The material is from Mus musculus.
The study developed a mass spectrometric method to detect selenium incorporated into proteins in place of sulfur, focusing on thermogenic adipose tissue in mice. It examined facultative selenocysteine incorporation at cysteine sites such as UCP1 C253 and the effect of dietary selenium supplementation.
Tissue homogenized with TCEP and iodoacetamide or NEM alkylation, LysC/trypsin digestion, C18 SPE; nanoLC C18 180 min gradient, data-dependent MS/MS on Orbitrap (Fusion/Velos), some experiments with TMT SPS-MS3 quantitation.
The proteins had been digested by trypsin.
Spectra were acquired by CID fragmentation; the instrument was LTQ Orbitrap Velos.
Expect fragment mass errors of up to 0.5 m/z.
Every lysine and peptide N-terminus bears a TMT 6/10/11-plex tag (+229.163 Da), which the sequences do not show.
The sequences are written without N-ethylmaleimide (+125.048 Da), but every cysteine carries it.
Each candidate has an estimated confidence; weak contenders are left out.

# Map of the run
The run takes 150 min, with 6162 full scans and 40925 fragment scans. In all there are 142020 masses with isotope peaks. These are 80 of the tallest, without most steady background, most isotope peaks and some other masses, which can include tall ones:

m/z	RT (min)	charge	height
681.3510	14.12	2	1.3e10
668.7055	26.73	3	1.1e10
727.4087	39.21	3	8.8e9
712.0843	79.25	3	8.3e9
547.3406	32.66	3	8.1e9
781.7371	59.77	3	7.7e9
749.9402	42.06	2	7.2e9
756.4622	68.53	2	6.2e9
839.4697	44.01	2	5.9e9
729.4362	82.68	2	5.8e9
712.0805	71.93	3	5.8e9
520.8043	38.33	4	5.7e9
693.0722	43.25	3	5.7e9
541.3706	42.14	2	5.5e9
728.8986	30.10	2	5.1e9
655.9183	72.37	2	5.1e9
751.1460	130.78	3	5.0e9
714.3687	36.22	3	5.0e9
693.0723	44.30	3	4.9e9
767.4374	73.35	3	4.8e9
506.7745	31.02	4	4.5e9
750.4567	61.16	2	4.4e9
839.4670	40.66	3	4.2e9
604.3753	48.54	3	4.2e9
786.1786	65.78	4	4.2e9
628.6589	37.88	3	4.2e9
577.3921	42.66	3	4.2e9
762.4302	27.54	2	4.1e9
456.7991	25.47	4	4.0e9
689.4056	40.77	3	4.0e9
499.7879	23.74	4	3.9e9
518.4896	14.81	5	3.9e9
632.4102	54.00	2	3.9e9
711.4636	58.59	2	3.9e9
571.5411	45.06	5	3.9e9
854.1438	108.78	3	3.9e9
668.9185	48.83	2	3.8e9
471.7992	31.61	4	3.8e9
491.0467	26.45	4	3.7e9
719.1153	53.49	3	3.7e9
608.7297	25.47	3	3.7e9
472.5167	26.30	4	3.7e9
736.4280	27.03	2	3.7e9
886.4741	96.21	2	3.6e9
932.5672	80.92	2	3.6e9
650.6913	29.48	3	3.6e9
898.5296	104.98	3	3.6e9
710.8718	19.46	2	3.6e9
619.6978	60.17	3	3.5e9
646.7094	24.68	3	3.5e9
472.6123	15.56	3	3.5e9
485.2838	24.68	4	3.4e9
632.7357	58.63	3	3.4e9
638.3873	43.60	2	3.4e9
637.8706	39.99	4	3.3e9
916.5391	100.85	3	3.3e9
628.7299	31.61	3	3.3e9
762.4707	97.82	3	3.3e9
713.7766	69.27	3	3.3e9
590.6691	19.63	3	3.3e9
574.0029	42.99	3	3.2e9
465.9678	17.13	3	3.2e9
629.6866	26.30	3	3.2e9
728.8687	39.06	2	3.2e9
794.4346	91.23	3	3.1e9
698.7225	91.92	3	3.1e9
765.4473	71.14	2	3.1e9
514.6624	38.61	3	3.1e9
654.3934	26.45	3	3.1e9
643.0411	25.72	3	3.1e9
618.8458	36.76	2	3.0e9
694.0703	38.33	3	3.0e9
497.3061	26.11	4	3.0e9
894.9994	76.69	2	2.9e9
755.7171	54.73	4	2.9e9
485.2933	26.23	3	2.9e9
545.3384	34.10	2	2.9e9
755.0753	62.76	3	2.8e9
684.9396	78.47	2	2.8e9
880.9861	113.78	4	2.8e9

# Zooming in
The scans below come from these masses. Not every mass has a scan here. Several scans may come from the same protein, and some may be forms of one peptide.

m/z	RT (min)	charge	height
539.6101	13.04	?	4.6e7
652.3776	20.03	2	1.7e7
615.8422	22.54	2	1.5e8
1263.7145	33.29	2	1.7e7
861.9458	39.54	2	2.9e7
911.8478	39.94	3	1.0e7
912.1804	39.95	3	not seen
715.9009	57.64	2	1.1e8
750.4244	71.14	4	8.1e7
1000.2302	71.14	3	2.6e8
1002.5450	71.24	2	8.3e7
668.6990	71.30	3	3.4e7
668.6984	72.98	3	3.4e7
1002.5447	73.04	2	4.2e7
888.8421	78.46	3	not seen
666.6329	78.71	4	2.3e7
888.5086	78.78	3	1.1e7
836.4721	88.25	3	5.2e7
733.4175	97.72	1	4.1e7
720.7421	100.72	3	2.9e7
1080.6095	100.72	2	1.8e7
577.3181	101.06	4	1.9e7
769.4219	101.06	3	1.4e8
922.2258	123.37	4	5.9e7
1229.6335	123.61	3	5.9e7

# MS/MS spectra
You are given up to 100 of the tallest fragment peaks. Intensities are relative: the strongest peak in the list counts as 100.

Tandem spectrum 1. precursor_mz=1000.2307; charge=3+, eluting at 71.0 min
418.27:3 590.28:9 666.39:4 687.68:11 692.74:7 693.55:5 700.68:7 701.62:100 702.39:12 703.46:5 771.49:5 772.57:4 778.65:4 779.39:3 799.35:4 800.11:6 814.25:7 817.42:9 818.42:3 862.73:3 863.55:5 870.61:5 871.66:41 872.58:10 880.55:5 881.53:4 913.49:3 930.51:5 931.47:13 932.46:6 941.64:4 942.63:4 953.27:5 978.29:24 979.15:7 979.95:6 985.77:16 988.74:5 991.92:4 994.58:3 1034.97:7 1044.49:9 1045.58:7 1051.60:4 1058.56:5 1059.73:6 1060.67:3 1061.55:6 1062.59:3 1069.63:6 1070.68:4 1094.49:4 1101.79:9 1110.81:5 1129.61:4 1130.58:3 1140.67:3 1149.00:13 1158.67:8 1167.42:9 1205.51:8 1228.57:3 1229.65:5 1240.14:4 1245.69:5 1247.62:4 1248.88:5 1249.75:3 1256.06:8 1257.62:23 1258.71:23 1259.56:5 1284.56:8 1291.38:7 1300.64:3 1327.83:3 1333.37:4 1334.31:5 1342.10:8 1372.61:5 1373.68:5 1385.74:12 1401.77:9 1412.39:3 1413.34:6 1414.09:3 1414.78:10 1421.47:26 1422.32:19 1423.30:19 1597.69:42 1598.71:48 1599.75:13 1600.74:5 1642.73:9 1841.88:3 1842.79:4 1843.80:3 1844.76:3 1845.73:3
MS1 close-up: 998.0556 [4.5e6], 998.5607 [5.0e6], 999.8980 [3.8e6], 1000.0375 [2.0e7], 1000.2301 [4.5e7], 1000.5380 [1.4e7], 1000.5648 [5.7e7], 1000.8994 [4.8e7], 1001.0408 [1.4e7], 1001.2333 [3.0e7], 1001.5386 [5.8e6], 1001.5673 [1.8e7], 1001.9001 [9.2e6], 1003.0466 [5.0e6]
Fragment assignments: {"701.62": "b9^2", "1598.71": "y15 isotope", "1597.69": "y15", "871.66": "b13^2", "978.29": "y16^2", "1257.62": "y11", "1149.00": "y19^2", "931.47": "b7", "1167.42": "b18^2", "1401.77": "b9", "1101.79": "b17-H2O^2", "590.28": "b4", "1044.49": "b8", "817.42": "b6", "1205.51": "y20^2", "1291.38": "y22^2", "1045.58": "b8 isotope", "932.46": "b7 isotope", "880.55": "y8", "1372.61": "y12", "1094.49": "y10", "666.39": "y6", "779.39": "y7", "913.49": "b7-H2O", "818.42": "b6 isotope", "418.27": "b2"}
Call: STATINNIKPGADYTITLYAVTGR
P(correct): 99%
Also possible: none
Protein: Fibronectin (Fn1, P11276)

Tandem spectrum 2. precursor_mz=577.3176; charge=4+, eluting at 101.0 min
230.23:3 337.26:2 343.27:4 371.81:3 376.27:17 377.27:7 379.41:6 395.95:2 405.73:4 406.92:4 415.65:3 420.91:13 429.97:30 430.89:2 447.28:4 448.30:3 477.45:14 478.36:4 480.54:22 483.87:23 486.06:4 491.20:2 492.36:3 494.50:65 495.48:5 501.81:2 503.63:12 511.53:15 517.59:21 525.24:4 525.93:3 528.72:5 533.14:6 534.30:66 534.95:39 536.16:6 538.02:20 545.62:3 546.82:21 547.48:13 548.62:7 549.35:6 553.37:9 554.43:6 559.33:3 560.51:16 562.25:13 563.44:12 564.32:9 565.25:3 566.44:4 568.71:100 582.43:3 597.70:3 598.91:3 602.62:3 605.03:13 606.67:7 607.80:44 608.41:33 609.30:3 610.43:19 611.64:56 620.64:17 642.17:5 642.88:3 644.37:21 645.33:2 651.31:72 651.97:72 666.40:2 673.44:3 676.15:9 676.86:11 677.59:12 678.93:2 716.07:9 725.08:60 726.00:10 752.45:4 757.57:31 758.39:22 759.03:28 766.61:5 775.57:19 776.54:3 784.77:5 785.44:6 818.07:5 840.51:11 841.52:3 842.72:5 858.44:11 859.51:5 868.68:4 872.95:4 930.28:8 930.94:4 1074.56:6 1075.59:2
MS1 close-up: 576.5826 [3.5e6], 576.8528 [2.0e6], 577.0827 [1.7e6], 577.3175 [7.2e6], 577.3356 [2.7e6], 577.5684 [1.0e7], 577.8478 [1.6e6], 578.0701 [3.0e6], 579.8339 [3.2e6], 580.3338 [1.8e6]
Fragment assignments: {"651.31": "y8^2", "534.30": "y6^2", "494.50": "b7-H2O^2", "725.08": "y9^2", "611.64": "b9-H2O^2", "607.80": "y7^2", "757.57": "b5", "429.97": "b6^2", "483.87": "y9^3", "546.82": "b8^2", "517.59": "y10^3", "538.02": "b8-H2O^2", "775.57": "y10^2", "610.43": "b4", "620.64": "b9^2", "376.27": "y1", "477.45": "y2", "503.63": "b7^2", "858.44": "b6", "840.51": "b6-H2O or y11-NH3^2", "716.07": "y9-H2O^2", "553.37": "b3", "859.51": "b6 isotope", "343.27": "b1", "478.36": "y2 isotope"}
Call: LPLGFTFSFPCHQTK
P(correct): 99%
Also possible: none
Protein: Hexokinase-2 (Hk2, O08528)

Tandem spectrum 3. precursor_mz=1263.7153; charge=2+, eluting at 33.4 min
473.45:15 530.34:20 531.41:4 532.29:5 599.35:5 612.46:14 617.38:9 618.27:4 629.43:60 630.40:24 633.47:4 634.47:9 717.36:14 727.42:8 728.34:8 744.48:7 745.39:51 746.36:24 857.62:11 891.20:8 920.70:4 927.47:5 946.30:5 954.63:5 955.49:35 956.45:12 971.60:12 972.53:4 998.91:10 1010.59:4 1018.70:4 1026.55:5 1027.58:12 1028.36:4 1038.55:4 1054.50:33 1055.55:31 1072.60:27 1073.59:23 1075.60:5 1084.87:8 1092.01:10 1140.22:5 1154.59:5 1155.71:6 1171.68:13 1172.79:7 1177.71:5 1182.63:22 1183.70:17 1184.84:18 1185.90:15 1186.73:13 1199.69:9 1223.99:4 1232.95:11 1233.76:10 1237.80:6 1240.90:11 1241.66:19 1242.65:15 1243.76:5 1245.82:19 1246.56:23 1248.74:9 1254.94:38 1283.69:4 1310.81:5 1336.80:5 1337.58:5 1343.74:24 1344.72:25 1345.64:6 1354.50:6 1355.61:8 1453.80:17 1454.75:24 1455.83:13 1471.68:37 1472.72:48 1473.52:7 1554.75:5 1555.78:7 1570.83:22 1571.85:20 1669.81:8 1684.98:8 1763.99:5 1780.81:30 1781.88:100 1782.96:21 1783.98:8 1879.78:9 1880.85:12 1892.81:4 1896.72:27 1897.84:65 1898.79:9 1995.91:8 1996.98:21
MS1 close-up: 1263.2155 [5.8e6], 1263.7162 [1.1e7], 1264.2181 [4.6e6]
Fragment assignments: {"1781.88": "y14", "1897.84": "b16", "629.43": "y3", "745.39": "b5", "1472.72": "y11", "1254.94": "p-H2O^2", "955.49": "b7", "1054.50": "b8", "1344.72": "y10", "1454.75": "y11-H2O", "746.36": "b5 isotope", "630.40": "y3 isotope", "1073.59": "y7", "1182.63": "b9", "1996.98": "y16", "1571.85": "y12", "530.34": "b3", "1183.70": "b9 isotope", "1453.80": "b12", "717.36": "a5", "612.46": "y3-NH3", "1455.83": "y11-H2O isotope", "1027.58": "b17^2", "956.45": "b7 isotope", "1880.85": "b16-NH3", "857.62": "y5", "1092.01": "y18^2", "617.38": "b4", "1898.79": "b16 isotope", "1669.81": "b14", "728.34": "b5-NH3", "1684.98": "y13", "744.48": "y4", "1155.71": "y8-NH3", "1345.64": "y10 isotope", "1337.58": "b11-NH3", "1763.99": "y14-H2O", "954.63": "y6-H2O", "927.47": "a7", "1026.55": "a8", "1554.75": "b13", "1336.80": "b11-H2O", "599.35": "b4-H2O", "972.53": "y6", "1283.69": "b10", "531.41": "b3 isotope", "618.27": "b4 isotope"}
Call: NGESQPLVQTAVTN[Deamidated]IDRPK
P(correct): 65%
Also possible: NGESQPLVQTAVTNIDRPK isolated at M+1 [10%]; NGESQPLVQ[Deamidated]TAVTNIDRPK [10%]
Protein: Fibronectin (Fn1, P11276)

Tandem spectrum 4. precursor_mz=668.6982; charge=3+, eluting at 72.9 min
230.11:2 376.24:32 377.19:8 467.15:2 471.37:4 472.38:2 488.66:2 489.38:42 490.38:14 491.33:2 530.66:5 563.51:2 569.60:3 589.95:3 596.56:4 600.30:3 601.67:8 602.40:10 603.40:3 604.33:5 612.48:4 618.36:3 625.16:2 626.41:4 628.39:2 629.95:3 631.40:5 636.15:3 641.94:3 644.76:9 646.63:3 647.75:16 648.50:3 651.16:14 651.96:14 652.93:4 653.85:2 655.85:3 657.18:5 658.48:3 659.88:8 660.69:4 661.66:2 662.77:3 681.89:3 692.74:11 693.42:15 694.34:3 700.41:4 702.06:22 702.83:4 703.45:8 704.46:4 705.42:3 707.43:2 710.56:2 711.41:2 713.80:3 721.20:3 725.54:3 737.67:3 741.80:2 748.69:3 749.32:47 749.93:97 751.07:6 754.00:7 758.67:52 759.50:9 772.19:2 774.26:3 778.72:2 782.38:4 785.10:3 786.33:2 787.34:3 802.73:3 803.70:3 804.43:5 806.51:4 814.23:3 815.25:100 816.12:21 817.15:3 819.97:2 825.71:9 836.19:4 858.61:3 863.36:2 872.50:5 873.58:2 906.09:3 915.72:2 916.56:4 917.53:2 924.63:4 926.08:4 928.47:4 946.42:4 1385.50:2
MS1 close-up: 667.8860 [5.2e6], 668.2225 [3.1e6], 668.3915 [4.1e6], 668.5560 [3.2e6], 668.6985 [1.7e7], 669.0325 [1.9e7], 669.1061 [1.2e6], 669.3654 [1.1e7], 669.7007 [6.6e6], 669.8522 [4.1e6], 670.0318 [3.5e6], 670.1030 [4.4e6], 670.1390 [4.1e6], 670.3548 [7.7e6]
Fragment assignments: {"815.25": "b13^2", "758.67": "b12^2", "749.32": "b12-H2O^2", "489.38": "y2", "376.24": "y1", "702.06": "b11^2", "651.16": "b10^2", "490.38": "y2 isotope", "692.74": "b11-H2O^2", "602.40": "y3", "601.67": "b9^2 or y9^2", "377.19": "y1 isotope", "703.45": "y4", "704.46": "y4 isotope", "603.40": "y3 isotope"}
Call: ASGCEGEDVVTLLK
P(correct): 90%
Also possible: none
Protein: Hexokinase-2 (Hk2, O08528)

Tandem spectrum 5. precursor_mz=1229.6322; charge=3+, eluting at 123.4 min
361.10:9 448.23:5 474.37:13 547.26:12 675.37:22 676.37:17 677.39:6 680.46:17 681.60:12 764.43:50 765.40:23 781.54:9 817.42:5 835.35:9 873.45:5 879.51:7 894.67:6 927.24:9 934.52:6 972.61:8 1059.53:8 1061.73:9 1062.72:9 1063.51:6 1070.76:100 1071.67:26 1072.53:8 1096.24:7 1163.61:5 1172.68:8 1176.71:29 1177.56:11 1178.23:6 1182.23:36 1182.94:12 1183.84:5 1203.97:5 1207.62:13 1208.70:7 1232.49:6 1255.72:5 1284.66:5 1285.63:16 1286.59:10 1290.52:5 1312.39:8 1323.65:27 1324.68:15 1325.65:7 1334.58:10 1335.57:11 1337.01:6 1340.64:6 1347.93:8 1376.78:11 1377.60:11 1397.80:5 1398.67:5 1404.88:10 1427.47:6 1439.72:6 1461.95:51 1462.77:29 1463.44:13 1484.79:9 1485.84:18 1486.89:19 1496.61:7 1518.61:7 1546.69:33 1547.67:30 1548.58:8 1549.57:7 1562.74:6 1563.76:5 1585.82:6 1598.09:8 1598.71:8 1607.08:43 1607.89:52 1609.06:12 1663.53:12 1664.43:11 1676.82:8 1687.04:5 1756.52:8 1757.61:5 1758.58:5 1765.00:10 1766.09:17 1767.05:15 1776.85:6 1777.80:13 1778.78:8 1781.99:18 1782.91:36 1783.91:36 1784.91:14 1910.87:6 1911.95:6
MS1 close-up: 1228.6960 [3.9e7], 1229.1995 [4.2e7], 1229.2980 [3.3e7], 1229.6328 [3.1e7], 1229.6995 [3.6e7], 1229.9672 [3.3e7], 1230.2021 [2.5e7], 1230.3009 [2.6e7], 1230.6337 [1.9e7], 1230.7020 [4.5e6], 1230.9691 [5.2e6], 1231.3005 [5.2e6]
Fragment assignments: {"1070.76": "y18^2", "1461.95": "b22^2", "764.43": "y7", "1607.08": "y27^2", "1182.23": "b17^2", "1546.69": "b11 or b24^2", "1176.71": "y11 or y20^2", "1323.65": "y12", "765.40": "y7 isotope", "1324.68": "y12 isotope", "474.37": "b2", "1663.53": "y28^2", "1376.78": "y23^2", "1334.58": "b9", "927.24": "y15^2", "1061.73": "y18-H2O^2", "835.35": "b5", "361.10": "b1", "1756.52": "b28^2", "1347.93": "b20^2", "1676.82": "a13", "1312.39": "b19^2", "879.51": "y8", "1096.24": "b15^2", "934.52": "b6", "1585.82": "b12-H2O", "1255.72": "b18^2", "817.42": "b5-H2O"}
Call: MLPTYVCATPDGTEKGDFLALDLGGTNFR isolated at M+1
P(correct): 85%
Also possible: none
Protein: Hexokinase-2 (Hk2, O08528)

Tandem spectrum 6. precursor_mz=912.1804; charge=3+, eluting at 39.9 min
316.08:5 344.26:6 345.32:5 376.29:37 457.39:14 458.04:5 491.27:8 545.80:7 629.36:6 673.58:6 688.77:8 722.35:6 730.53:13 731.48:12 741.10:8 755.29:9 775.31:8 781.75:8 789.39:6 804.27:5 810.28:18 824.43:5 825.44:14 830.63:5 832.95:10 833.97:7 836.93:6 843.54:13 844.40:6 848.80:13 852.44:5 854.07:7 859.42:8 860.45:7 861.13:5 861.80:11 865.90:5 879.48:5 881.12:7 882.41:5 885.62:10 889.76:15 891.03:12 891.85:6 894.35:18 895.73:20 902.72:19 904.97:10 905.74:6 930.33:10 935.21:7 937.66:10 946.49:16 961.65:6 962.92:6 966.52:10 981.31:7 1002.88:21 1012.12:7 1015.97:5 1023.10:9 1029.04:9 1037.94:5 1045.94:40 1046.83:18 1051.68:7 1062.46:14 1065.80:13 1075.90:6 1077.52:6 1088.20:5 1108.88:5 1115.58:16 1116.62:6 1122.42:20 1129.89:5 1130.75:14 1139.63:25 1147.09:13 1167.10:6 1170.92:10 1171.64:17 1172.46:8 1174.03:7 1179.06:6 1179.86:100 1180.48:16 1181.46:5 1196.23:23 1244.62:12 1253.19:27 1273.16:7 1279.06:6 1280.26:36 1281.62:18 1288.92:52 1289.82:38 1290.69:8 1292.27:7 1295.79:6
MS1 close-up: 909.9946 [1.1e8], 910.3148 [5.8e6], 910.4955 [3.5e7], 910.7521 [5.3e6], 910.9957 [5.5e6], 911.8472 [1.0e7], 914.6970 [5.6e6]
Fragment assignments: {"1179.86": "b17^2", "376.29": "y1", "1139.63": "y16^2", "1196.23": "y17^2", "946.49": "y13^2", "1115.58": "b8", "457.39": "b2", "825.44": "b5-H2O", "730.53": "b4", "843.54": "b5", "491.27": "y2", "1116.62": "b8 isotope", "344.26": "b1", "844.40": "b5 isotope", "961.65": "y4"}
Call: NLWSLSGQGTN[Deamidated]QQEKLDK
P(correct): 50%
Also possible: NLWSLSGQGTNQQ[Deamidated]EKLDK [15%]; NLWSLSGQGTNQQEKLDK isolated at M+1 [15%]; NLWSLSGQGTNQ[Deamidated]QEKLDK [10%]
Protein: Protein mono-ADP-ribosyltransferase PARP9 (Parp9, Q8CAS9)

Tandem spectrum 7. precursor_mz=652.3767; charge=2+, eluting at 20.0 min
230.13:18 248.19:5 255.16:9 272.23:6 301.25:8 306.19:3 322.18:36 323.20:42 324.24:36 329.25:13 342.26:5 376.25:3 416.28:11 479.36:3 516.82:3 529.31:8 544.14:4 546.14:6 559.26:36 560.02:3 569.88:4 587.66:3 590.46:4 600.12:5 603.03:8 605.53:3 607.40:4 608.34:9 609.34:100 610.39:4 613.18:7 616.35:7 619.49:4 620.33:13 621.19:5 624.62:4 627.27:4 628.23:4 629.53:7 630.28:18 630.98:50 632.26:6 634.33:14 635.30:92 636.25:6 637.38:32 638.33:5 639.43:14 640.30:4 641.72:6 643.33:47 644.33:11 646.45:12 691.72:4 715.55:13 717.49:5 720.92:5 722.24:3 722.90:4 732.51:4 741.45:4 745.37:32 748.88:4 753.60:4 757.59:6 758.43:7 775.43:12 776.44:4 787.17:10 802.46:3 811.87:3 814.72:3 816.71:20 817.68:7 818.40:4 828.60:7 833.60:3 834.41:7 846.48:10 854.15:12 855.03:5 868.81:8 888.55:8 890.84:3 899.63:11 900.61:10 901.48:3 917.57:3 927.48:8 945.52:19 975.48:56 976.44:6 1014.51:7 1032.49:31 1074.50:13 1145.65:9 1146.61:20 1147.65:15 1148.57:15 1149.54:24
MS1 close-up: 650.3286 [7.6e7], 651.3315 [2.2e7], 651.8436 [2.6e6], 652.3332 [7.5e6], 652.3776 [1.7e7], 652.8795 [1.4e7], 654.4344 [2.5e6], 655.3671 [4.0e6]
Fragment assignments: {"975.48": "y9", "643.33": "p-H2O^2", "559.26": "y5", "745.37": "b5", "1032.49": "b8", "945.52": "b7", "329.25": "b1", "775.43": "y7", "416.28": "b2", "846.48": "b6", "255.16": "y2-NH3", "927.48": "b7-H2O", "301.25": "a1", "888.55": "y8", "529.31": "b3", "758.43": "y7-NH3", "616.35": "b4", "1014.51": "b8-H2O", "976.44": "y9 isotope", "272.23": "y2", "776.44": "y7 isotope", "818.40": "a6"}
Call: VSISETVSPR
P(correct): 99%
Also possible: none
Protein: Protein mono-ADP-ribosyltransferase PARP9 (Parp9, Q8CAS9)

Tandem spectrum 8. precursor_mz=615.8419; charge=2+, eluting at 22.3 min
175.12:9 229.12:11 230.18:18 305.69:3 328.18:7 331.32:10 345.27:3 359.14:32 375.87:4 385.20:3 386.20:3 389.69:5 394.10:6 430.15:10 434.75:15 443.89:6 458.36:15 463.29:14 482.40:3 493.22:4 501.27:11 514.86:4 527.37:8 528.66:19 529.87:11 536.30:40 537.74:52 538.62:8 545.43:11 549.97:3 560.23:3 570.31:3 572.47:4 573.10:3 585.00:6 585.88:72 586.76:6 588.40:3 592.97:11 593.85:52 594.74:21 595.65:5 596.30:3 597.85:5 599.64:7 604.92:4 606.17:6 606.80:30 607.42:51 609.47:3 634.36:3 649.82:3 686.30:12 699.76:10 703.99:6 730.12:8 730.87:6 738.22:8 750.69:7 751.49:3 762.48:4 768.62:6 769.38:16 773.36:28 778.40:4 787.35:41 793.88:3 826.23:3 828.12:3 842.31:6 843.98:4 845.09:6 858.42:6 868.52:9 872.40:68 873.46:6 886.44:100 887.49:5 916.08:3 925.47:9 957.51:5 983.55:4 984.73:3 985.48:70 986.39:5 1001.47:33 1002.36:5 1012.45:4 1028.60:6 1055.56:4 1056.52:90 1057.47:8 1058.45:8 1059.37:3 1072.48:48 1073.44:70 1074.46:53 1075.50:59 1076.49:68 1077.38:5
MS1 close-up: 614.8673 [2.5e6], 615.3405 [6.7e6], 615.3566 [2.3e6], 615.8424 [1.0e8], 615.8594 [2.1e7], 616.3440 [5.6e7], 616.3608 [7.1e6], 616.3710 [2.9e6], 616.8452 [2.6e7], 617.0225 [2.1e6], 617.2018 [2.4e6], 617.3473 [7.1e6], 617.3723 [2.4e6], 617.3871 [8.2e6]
Fragment assignments: {"886.44": "b5", "1056.52": "b7", "985.48": "b6", "872.40": "y7", "787.35": "b4", "359.14": "b1", "606.80": "p-H2O^2", "773.36": "y6", "769.38": "b4-H2O", "458.36": "b2", "686.30": "b3", "229.12": "y2-NH3", "545.43": "y5", "430.15": "a2", "331.32": "a1", "175.12": "y1", "527.37": "y5-H2O", "1057.47": "b7 isotope", "328.18": "y3-NH3", "858.42": "a5", "873.46": "y7 isotope", "957.51": "a6", "887.49": "b5 isotope", "986.39": "b6 isotope", "345.27": "y3"}
Call: EVCTVVAR
P(correct): 99%
Also possible: none
Protein: Hexokinase-2 (Hk2, O08528)

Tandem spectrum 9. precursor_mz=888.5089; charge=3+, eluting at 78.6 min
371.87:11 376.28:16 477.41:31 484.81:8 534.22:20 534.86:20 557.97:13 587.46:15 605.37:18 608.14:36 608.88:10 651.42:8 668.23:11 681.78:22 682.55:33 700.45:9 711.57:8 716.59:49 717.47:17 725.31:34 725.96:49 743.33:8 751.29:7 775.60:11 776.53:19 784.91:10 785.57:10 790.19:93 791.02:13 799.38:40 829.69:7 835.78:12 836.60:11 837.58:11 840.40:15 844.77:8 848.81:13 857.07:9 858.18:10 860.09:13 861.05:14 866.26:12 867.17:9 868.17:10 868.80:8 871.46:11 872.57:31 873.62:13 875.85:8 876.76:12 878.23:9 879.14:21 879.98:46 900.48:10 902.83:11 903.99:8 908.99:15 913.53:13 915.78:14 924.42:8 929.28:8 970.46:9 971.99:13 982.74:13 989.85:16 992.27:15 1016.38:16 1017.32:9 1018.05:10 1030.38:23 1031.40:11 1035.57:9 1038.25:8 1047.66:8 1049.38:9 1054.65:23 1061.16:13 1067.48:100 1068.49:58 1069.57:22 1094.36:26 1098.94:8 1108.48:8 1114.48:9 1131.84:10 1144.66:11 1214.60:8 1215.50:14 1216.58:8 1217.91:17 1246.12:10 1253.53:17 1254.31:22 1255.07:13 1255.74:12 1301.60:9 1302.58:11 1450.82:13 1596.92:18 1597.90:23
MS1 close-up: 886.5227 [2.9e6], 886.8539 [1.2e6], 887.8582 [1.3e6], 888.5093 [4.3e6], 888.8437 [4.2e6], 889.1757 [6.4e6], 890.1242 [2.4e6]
Relative to scan 2, the neutral mass is about 357.26 Da heavier. The peaks in common include scan 2's y1, y2, y8^2 and y10^2. Moved by the same mass, divided by the ion's charge: scan 2's b1 to 700.45 (b2 here), b9^2 to 799.38 (b10^2 here).
Fragment assignments: {"1067.48": "y6", "790.19": "b10-H2O^2", "1068.49": "y6 isotope", "799.38": "b10^2", "608.14": "y7^2 or b7^2", "725.31": "y9^2 or b9^2", "477.41": "y2", "1094.36": "b14^2", "1596.92": "b10", "605.37": "y3", "376.28": "y1", "587.46": "b1", "982.74": "y14^2", "848.81": "y11^2", "557.97": "b6^2", "1144.66": "b15^2", "775.60": "y10^2", "371.87": "y4^2", "700.45": "b2", "1301.60": "y8", "970.46": "y5", "1214.60": "y7", "484.81": "b5^2", "651.42": "y8^2"}
Call: KLPLGFTFSFPCHQTK
P(correct): 99%
Also possible: none
Protein: Hexokinase-2 (Hk2, O08528)

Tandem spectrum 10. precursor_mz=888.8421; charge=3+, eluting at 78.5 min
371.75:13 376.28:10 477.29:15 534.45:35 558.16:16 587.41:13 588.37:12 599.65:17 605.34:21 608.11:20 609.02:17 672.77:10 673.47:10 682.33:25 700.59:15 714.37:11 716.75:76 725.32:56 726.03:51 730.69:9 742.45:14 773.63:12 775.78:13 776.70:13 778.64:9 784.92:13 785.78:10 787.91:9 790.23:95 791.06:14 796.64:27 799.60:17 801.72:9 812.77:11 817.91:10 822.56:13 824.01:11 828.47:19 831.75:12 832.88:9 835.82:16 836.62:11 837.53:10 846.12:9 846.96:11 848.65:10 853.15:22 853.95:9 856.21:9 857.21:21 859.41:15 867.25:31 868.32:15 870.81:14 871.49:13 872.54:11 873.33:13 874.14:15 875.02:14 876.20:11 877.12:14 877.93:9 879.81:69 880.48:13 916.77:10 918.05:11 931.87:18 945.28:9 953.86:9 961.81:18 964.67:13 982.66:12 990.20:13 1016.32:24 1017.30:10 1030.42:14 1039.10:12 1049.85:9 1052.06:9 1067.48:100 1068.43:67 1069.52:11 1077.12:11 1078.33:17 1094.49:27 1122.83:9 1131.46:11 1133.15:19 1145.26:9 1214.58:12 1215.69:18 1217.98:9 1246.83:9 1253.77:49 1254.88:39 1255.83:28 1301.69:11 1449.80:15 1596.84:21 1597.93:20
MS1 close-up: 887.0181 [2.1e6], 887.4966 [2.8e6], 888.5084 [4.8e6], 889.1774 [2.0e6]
Fragment assignments: {"1067.48": "y6", "1068.43": "y6 isotope", "725.32": "b9^2 or y9^2", "534.45": "y6^2", "605.34": "y3", "1596.84": "b10", "1597.93": "b10 isotope", "961.81": "b12^2", "1215.69": "b7", "477.29": "y2", "1449.80": "b9", "700.59": "b2", "742.45": "y4", "587.41": "b1", "982.66": "y14^2", "1039.10": "y15^2", "1214.58": "y7", "1301.69": "y8", "376.28": "y1"}
Call: KLPLGFTFSFPCHQTK isolated at M+1
P(correct): 99%
Also possible: none
Protein: Hexokinase-2 (Hk2, O08528)

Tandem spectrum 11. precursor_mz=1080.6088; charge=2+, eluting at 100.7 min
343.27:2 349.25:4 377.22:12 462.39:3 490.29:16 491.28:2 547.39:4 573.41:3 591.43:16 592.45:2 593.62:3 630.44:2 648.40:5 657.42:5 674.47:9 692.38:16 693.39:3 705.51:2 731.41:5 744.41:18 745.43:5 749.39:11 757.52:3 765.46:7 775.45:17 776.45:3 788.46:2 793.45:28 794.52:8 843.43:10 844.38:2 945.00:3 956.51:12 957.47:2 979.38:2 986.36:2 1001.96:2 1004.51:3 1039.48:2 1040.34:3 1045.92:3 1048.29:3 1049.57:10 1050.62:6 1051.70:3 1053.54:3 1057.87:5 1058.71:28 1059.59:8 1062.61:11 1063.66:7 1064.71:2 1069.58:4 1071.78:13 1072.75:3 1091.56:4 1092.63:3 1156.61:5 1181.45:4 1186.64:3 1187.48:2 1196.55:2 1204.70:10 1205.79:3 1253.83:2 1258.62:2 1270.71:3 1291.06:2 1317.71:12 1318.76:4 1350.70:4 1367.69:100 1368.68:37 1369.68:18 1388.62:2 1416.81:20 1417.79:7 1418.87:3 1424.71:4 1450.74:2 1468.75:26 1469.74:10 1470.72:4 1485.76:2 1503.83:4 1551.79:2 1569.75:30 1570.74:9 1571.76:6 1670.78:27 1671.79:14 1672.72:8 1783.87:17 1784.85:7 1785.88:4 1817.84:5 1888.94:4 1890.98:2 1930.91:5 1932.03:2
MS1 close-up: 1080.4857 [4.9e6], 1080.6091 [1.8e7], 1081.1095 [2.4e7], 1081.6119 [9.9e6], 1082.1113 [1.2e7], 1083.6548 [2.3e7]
Fragment assignments: {"1367.69": "y12", "1368.68": "y12 isotope", "1569.75": "y14", "793.45": "b5", "1670.78": "y15", "1468.75": "y13", "1416.81": "b11", "744.41": "y6", "1783.87": "y16", "775.45": "b5-H2O", "490.29": "b2", "692.38": "b4", "591.43": "b3", "1671.79": "y15 isotope", "1071.78": "p-H2O^2", "1317.71": "b10", "377.22": "b1", "956.51": "y8", "1204.70": "b9", "1469.74": "y13 isotope", "843.43": "y7", "1570.74": "y14 isotope", "674.47": "b4-H2O", "794.52": "b5 isotope", "1784.85": "y16 isotope", "1417.79": "b11 isotope", "765.46": "a5", "1817.84": "b14", "657.42": "y5", "745.43": "y6 isotope", "1156.61": "y10", "349.25": "a1", "1091.56": "b8", "1350.70": "y12-NH3", "1503.83": "b12", "1888.94": "b15", "1318.76": "b10 isotope", "1069.58": "y9", "1092.63": "b8 isotope", "573.41": "b3-H2O", "693.39": "b4 isotope", "462.39": "a2", "1004.51": "b7", "1270.71": "y11", "776.45": "b5-H2O isotope", "1205.79": "b9 isotope", "1186.64": "b9-H2O", "1551.79": "y14-H2O", "844.38": "y7 isotope", "957.47": "y8 isotope", "1485.76": "b12-H2O", "1450.74": "y13-H2O", "592.45": "b3 isotope", "1187.48": "b9-H2O isotope", "491.28": "b2 isotope", "343.27": "y3"}
Call: FLTTTPNSLLVSWQAPR
P(correct): 99%
Also possible: none
Protein: Fibronectin (Fn1, P11276)

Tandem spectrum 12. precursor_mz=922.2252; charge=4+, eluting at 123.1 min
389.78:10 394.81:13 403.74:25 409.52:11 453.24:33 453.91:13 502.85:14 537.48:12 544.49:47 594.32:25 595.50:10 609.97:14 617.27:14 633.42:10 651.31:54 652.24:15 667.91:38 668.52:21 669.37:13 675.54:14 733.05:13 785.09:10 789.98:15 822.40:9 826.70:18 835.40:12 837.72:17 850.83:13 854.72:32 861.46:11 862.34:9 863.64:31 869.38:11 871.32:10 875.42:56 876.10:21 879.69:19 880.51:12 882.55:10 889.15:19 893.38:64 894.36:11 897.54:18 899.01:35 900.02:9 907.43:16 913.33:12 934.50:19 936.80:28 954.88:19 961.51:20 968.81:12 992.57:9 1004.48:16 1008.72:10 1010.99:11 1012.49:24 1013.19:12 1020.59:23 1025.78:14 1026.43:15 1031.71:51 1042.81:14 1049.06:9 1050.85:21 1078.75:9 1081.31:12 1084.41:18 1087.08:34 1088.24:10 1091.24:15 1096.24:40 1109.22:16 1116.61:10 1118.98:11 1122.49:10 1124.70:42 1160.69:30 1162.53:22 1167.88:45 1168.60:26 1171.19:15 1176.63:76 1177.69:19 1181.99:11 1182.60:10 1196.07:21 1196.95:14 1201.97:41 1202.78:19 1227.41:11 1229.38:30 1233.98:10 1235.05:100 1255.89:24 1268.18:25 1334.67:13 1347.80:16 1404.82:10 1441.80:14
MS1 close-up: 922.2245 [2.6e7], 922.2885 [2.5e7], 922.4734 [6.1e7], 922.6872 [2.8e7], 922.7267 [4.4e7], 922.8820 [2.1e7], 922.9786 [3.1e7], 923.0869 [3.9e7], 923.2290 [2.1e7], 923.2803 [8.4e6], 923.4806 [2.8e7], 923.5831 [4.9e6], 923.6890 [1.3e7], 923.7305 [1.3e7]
Fragment assignments: {"1176.63": "y11", "651.31": "y6", "1124.70": "b16^2", "1096.24": "b15^2", "1087.08": "b15-H2O^2", "594.32": "y5", "1255.89": "b18^2", "1162.53": "b7", "1177.69": "y11 isotope", "934.50": "b6", "1347.80": "b20^2", "652.24": "y6 isotope", "1334.67": "b9", "835.40": "b5", "1227.41": "y21^2", "1181.99": "b17^2", "861.46": "y8-H2O", "595.50": "y5 isotope", "992.57": "y9"}
Call: MLPTYVCATPDGTEKGDFLALDLGGTNFR
P(correct): 99%
Also possible: none
Protein: Hexokinase-2 (Hk2, O08528)

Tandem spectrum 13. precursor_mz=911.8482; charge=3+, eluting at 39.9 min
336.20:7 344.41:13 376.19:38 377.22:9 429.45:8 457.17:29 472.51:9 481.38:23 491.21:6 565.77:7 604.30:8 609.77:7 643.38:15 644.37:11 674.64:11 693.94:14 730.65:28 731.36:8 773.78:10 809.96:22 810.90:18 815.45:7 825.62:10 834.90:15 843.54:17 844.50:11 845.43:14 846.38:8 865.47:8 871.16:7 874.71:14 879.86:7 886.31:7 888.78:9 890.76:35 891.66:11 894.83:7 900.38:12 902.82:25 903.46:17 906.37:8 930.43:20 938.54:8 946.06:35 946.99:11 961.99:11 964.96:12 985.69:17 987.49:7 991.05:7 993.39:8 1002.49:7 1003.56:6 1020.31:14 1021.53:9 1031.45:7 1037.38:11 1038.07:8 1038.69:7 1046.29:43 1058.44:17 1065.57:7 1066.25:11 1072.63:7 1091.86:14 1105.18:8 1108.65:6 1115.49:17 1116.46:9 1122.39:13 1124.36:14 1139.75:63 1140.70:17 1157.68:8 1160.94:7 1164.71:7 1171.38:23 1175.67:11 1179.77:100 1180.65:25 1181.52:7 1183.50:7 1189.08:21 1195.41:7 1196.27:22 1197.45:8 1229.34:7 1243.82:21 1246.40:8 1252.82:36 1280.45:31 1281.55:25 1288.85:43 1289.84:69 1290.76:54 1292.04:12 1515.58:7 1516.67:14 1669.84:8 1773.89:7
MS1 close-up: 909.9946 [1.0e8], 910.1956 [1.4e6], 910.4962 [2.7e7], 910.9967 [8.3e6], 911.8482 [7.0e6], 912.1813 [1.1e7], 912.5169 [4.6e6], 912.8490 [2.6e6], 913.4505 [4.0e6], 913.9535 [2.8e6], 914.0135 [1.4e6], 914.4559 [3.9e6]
Fragment assignments: {"1179.77": "b17^2", "1046.29": "y15^2", "376.19": "y1", "946.06": "y13^2", "457.17": "b2", "902.82": "y12^2", "481.38": "y4^2", "809.96": "y10^2", "930.43": "b6", "843.54": "b5", "1115.49": "b8", "643.38": "b3", "1122.39": "b16^2", "844.50": "b5 isotope", "1116.46": "b8 isotope", "377.22": "y1 isotope", "604.30": "y3", "1072.63": "y5-H2O", "1002.49": "y14^2", "1515.58": "b12", "609.77": "y6^2", "815.45": "a5", "1065.57": "b15^2", "987.49": "b7", "491.21": "y2"}
Call: NLWSLSGQGTNQQEKLDK
P(correct): 99%
Also possible: none
Protein: Protein mono-ADP-ribosyltransferase PARP9 (Parp9, Q8CAS9)

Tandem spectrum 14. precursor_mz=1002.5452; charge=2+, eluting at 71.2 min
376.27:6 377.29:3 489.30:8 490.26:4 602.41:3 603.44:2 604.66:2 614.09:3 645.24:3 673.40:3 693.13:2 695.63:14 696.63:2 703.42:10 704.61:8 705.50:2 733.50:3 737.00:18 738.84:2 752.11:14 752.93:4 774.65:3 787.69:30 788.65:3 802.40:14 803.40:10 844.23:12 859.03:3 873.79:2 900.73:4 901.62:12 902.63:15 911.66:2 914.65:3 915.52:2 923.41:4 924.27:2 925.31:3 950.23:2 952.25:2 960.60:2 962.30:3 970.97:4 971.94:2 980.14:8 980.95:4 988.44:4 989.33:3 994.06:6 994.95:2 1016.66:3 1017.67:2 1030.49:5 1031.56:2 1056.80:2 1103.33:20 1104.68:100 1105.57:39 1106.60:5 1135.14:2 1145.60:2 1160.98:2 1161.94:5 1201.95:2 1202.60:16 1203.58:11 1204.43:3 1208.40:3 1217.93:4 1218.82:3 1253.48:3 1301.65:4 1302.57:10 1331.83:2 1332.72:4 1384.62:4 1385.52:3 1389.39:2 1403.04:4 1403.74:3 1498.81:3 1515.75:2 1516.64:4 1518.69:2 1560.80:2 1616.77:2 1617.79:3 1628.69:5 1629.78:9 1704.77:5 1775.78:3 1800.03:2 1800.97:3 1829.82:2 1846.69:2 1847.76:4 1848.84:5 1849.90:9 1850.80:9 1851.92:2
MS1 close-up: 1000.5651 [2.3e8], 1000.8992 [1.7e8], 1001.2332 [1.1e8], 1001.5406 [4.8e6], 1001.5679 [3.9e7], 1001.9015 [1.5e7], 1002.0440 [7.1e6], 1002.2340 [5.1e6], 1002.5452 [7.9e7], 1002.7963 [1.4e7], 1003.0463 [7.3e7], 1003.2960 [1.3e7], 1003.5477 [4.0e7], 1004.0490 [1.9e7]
Same neutral mass as scan 4, in a different charge state, but 2 min earlier. The peaks in common include scan 4's y1, y2, y3 and y4.
Fragment assignments: {"1103.33": "b8", "1202.60": "y9 or b9", "802.40": "b5 or y5", "901.62": "y6", "703.42": "y4", "489.30": "y2", "376.27": "y1", "1628.69": "b13", "1384.62": "b11-H2O", "988.44": "b7", "1301.65": "b10", "1385.52": "b11-H2O isotope", "1016.66": "y7", "645.24": "a4", "673.40": "b4", "989.33": "b7 isotope", "602.41": "y3", "1017.67": "y7 isotope", "1616.77": "y12", "1515.75": "b12"}
Call: ASGCEGEDVVTLLK
P(correct): 99%
Also possible: none
Protein: Hexokinase-2 (Hk2, O08528)

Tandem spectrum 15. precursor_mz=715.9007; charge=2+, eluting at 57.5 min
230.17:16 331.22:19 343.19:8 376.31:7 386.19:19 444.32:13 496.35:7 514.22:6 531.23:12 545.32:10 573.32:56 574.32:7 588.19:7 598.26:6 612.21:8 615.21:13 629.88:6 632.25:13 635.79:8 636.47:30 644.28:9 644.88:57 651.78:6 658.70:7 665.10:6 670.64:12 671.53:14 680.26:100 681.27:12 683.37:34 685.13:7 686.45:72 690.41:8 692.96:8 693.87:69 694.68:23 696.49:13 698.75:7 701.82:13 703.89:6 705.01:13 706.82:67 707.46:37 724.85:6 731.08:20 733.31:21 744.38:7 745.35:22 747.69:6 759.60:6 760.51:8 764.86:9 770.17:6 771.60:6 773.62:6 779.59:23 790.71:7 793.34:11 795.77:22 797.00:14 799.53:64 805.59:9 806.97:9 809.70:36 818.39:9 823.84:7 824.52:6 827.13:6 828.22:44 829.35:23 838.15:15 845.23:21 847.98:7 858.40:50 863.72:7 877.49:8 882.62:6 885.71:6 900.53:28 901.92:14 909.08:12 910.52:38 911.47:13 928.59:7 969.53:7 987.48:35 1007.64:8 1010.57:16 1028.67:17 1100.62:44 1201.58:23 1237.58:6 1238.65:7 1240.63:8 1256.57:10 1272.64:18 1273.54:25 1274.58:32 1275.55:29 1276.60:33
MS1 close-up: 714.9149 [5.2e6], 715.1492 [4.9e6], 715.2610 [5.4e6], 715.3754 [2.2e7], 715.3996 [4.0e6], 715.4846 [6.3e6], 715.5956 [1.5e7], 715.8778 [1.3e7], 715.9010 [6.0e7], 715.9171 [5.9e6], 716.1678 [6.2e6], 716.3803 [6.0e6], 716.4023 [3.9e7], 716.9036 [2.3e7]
Fragment assignments: {"686.45": "b4", "706.82": "p-H2O^2", "799.53": "b5", "573.32": "b3", "858.40": "y6", "1100.62": "y8", "987.48": "y7", "900.53": "b6", "745.35": "y5", "331.22": "b1", "1028.67": "b7", "1010.57": "b7-H2O", "444.32": "b2", "615.21": "y4-NH3", "632.25": "y4", "531.23": "y3", "1256.57": "b8", "545.32": "a3", "574.32": "b3 isotope", "1238.65": "b8-H2O", "969.53": "y7-H2O", "771.60": "a5", "514.22": "y3-NH3", "882.62": "b6-H2O"}
Call: TLELLTQCR
P(correct): 99%
Also possible: none
Protein: Mitochondrial inner membrane m-AAA protease component AFG3L1 (Afg3l1, Q920A7)

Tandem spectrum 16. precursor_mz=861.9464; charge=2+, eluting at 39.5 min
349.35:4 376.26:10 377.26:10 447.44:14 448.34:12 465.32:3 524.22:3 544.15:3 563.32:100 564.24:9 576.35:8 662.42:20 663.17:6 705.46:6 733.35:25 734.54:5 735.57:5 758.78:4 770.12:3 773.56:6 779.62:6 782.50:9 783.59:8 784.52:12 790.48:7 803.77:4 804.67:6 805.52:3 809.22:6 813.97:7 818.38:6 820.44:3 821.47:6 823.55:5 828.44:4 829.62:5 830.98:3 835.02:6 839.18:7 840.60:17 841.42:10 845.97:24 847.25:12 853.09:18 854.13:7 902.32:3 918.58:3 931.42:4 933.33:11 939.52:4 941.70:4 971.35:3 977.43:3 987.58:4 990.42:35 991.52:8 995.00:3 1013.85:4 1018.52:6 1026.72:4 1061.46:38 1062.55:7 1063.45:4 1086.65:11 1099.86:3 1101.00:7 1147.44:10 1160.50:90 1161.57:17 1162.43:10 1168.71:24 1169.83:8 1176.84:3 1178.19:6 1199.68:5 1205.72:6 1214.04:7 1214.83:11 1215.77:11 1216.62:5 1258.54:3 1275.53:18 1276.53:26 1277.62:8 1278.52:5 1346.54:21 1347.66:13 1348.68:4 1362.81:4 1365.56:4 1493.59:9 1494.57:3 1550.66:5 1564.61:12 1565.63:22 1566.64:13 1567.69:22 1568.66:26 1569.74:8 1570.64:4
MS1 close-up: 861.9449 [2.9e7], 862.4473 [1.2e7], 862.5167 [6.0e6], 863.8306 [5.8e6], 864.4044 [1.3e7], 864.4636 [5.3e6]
Fragment assignments: {"563.32": "b3", "1160.50": "y8", "1061.46": "y7", "990.42": "y6", "1276.53": "b9", "733.35": "b5", "1346.54": "y10", "662.42": "b4", "853.09": "p-H2O^2", "1275.53": "y9", "1161.57": "y8 isotope", "447.44": "y2", "933.33": "y5", "377.26": "b1", "1147.44": "b8", "376.26": "y1", "564.24": "b3 isotope", "1277.62": "b9 isotope", "576.35": "y3", "991.52": "y6 isotope", "1062.55": "y7 isotope", "790.48": "b6", "1018.52": "b7", "734.54": "b5 isotope", "349.35": "a1"}
Call: FADVAGCEEAK
P(correct): 99%
Also possible: none
Protein: Mitochondrial inner membrane m-AAA protease component AFG3L1 (Afg3l1, Q920A7)

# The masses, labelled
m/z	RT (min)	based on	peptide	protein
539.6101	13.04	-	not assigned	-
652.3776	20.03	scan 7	VSISETVSPR	Parp9
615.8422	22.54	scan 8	EVCTVVAR	Hk2
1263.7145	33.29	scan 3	NGESQPLVQTAVTN[Deamidated]IDRPK (uncertain)	Fn1
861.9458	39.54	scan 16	FADVAGCEEAK	Afg3l1
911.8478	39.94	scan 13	NLWSLSGQGTNQQEKLDK	Parp9
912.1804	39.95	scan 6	NLWSLSGQGTN[Deamidated]QQEKLDK (uncertain)	Parp9
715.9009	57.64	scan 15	TLELLTQCR	Afg3l1
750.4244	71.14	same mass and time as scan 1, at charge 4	STATINNIKPGADYTITLYAVTGR	Fn1
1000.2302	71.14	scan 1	STATINNIKPGADYTITLYAVTGR	Fn1
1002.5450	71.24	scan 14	ASGCEGEDVVTLLK	Hk2
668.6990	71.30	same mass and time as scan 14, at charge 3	ASGCEGEDVVTLLK	Hk2
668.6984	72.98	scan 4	ASGCEGEDVVTLLK	Hk2
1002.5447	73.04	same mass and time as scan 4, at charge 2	ASGCEGEDVVTLLK	Hk2
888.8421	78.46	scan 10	KLPLGFTFSFPCHQTK isolated at M+1	Hk2
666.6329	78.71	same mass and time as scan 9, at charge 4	KLPLGFTFSFPCHQTK	Hk2
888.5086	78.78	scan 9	KLPLGFTFSFPCHQTK	Hk2
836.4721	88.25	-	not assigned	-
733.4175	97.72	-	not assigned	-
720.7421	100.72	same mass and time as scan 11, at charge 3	FLTTTPNSLLVSWQAPR	Fn1
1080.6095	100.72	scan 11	FLTTTPNSLLVSWQAPR	Fn1
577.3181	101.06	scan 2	LPLGFTFSFPCHQTK	Hk2
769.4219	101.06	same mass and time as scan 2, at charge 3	LPLGFTFSFPCHQTK	Hk2
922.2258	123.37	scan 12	MLPTYVCATPDGTEKGDFLALDLGGTNFR	Hk2
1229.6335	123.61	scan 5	MLPTYVCATPDGTEKGDFLALDLGGTNFR isolated at M+1	Hk2

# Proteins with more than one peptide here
- Scans 1, 3 and 11: 3 peptides of Fibronectin (Fn1, P11276). These scans cover residues 1591-1614, 1708-1726 and 2001-2017 of its 2477 residues.
- Scans 2, 4, 5, 8, 9, 10, 12 and 14: 5 peptides of Hexokinase-2 (Hk2, O08528). These scans cover residues 147-162, 511-539, 625-638 and 821-828 of its 917 residues.
- Scans 6, 7 and 13: 2 peptides of Protein mono-ADP-ribosyltransferase PARP9 (Parp9, Q8CAS9). These scans cover residues 579-588 and 626-643 of its 866 residues.
- Scans 15 and 16: 2 peptides of Mitochondrial inner membrane m-AAA protease component AFG3L1 (Afg3l1, Q920A7). These scans cover residues 299-309 and 704-712 of its 789 residues.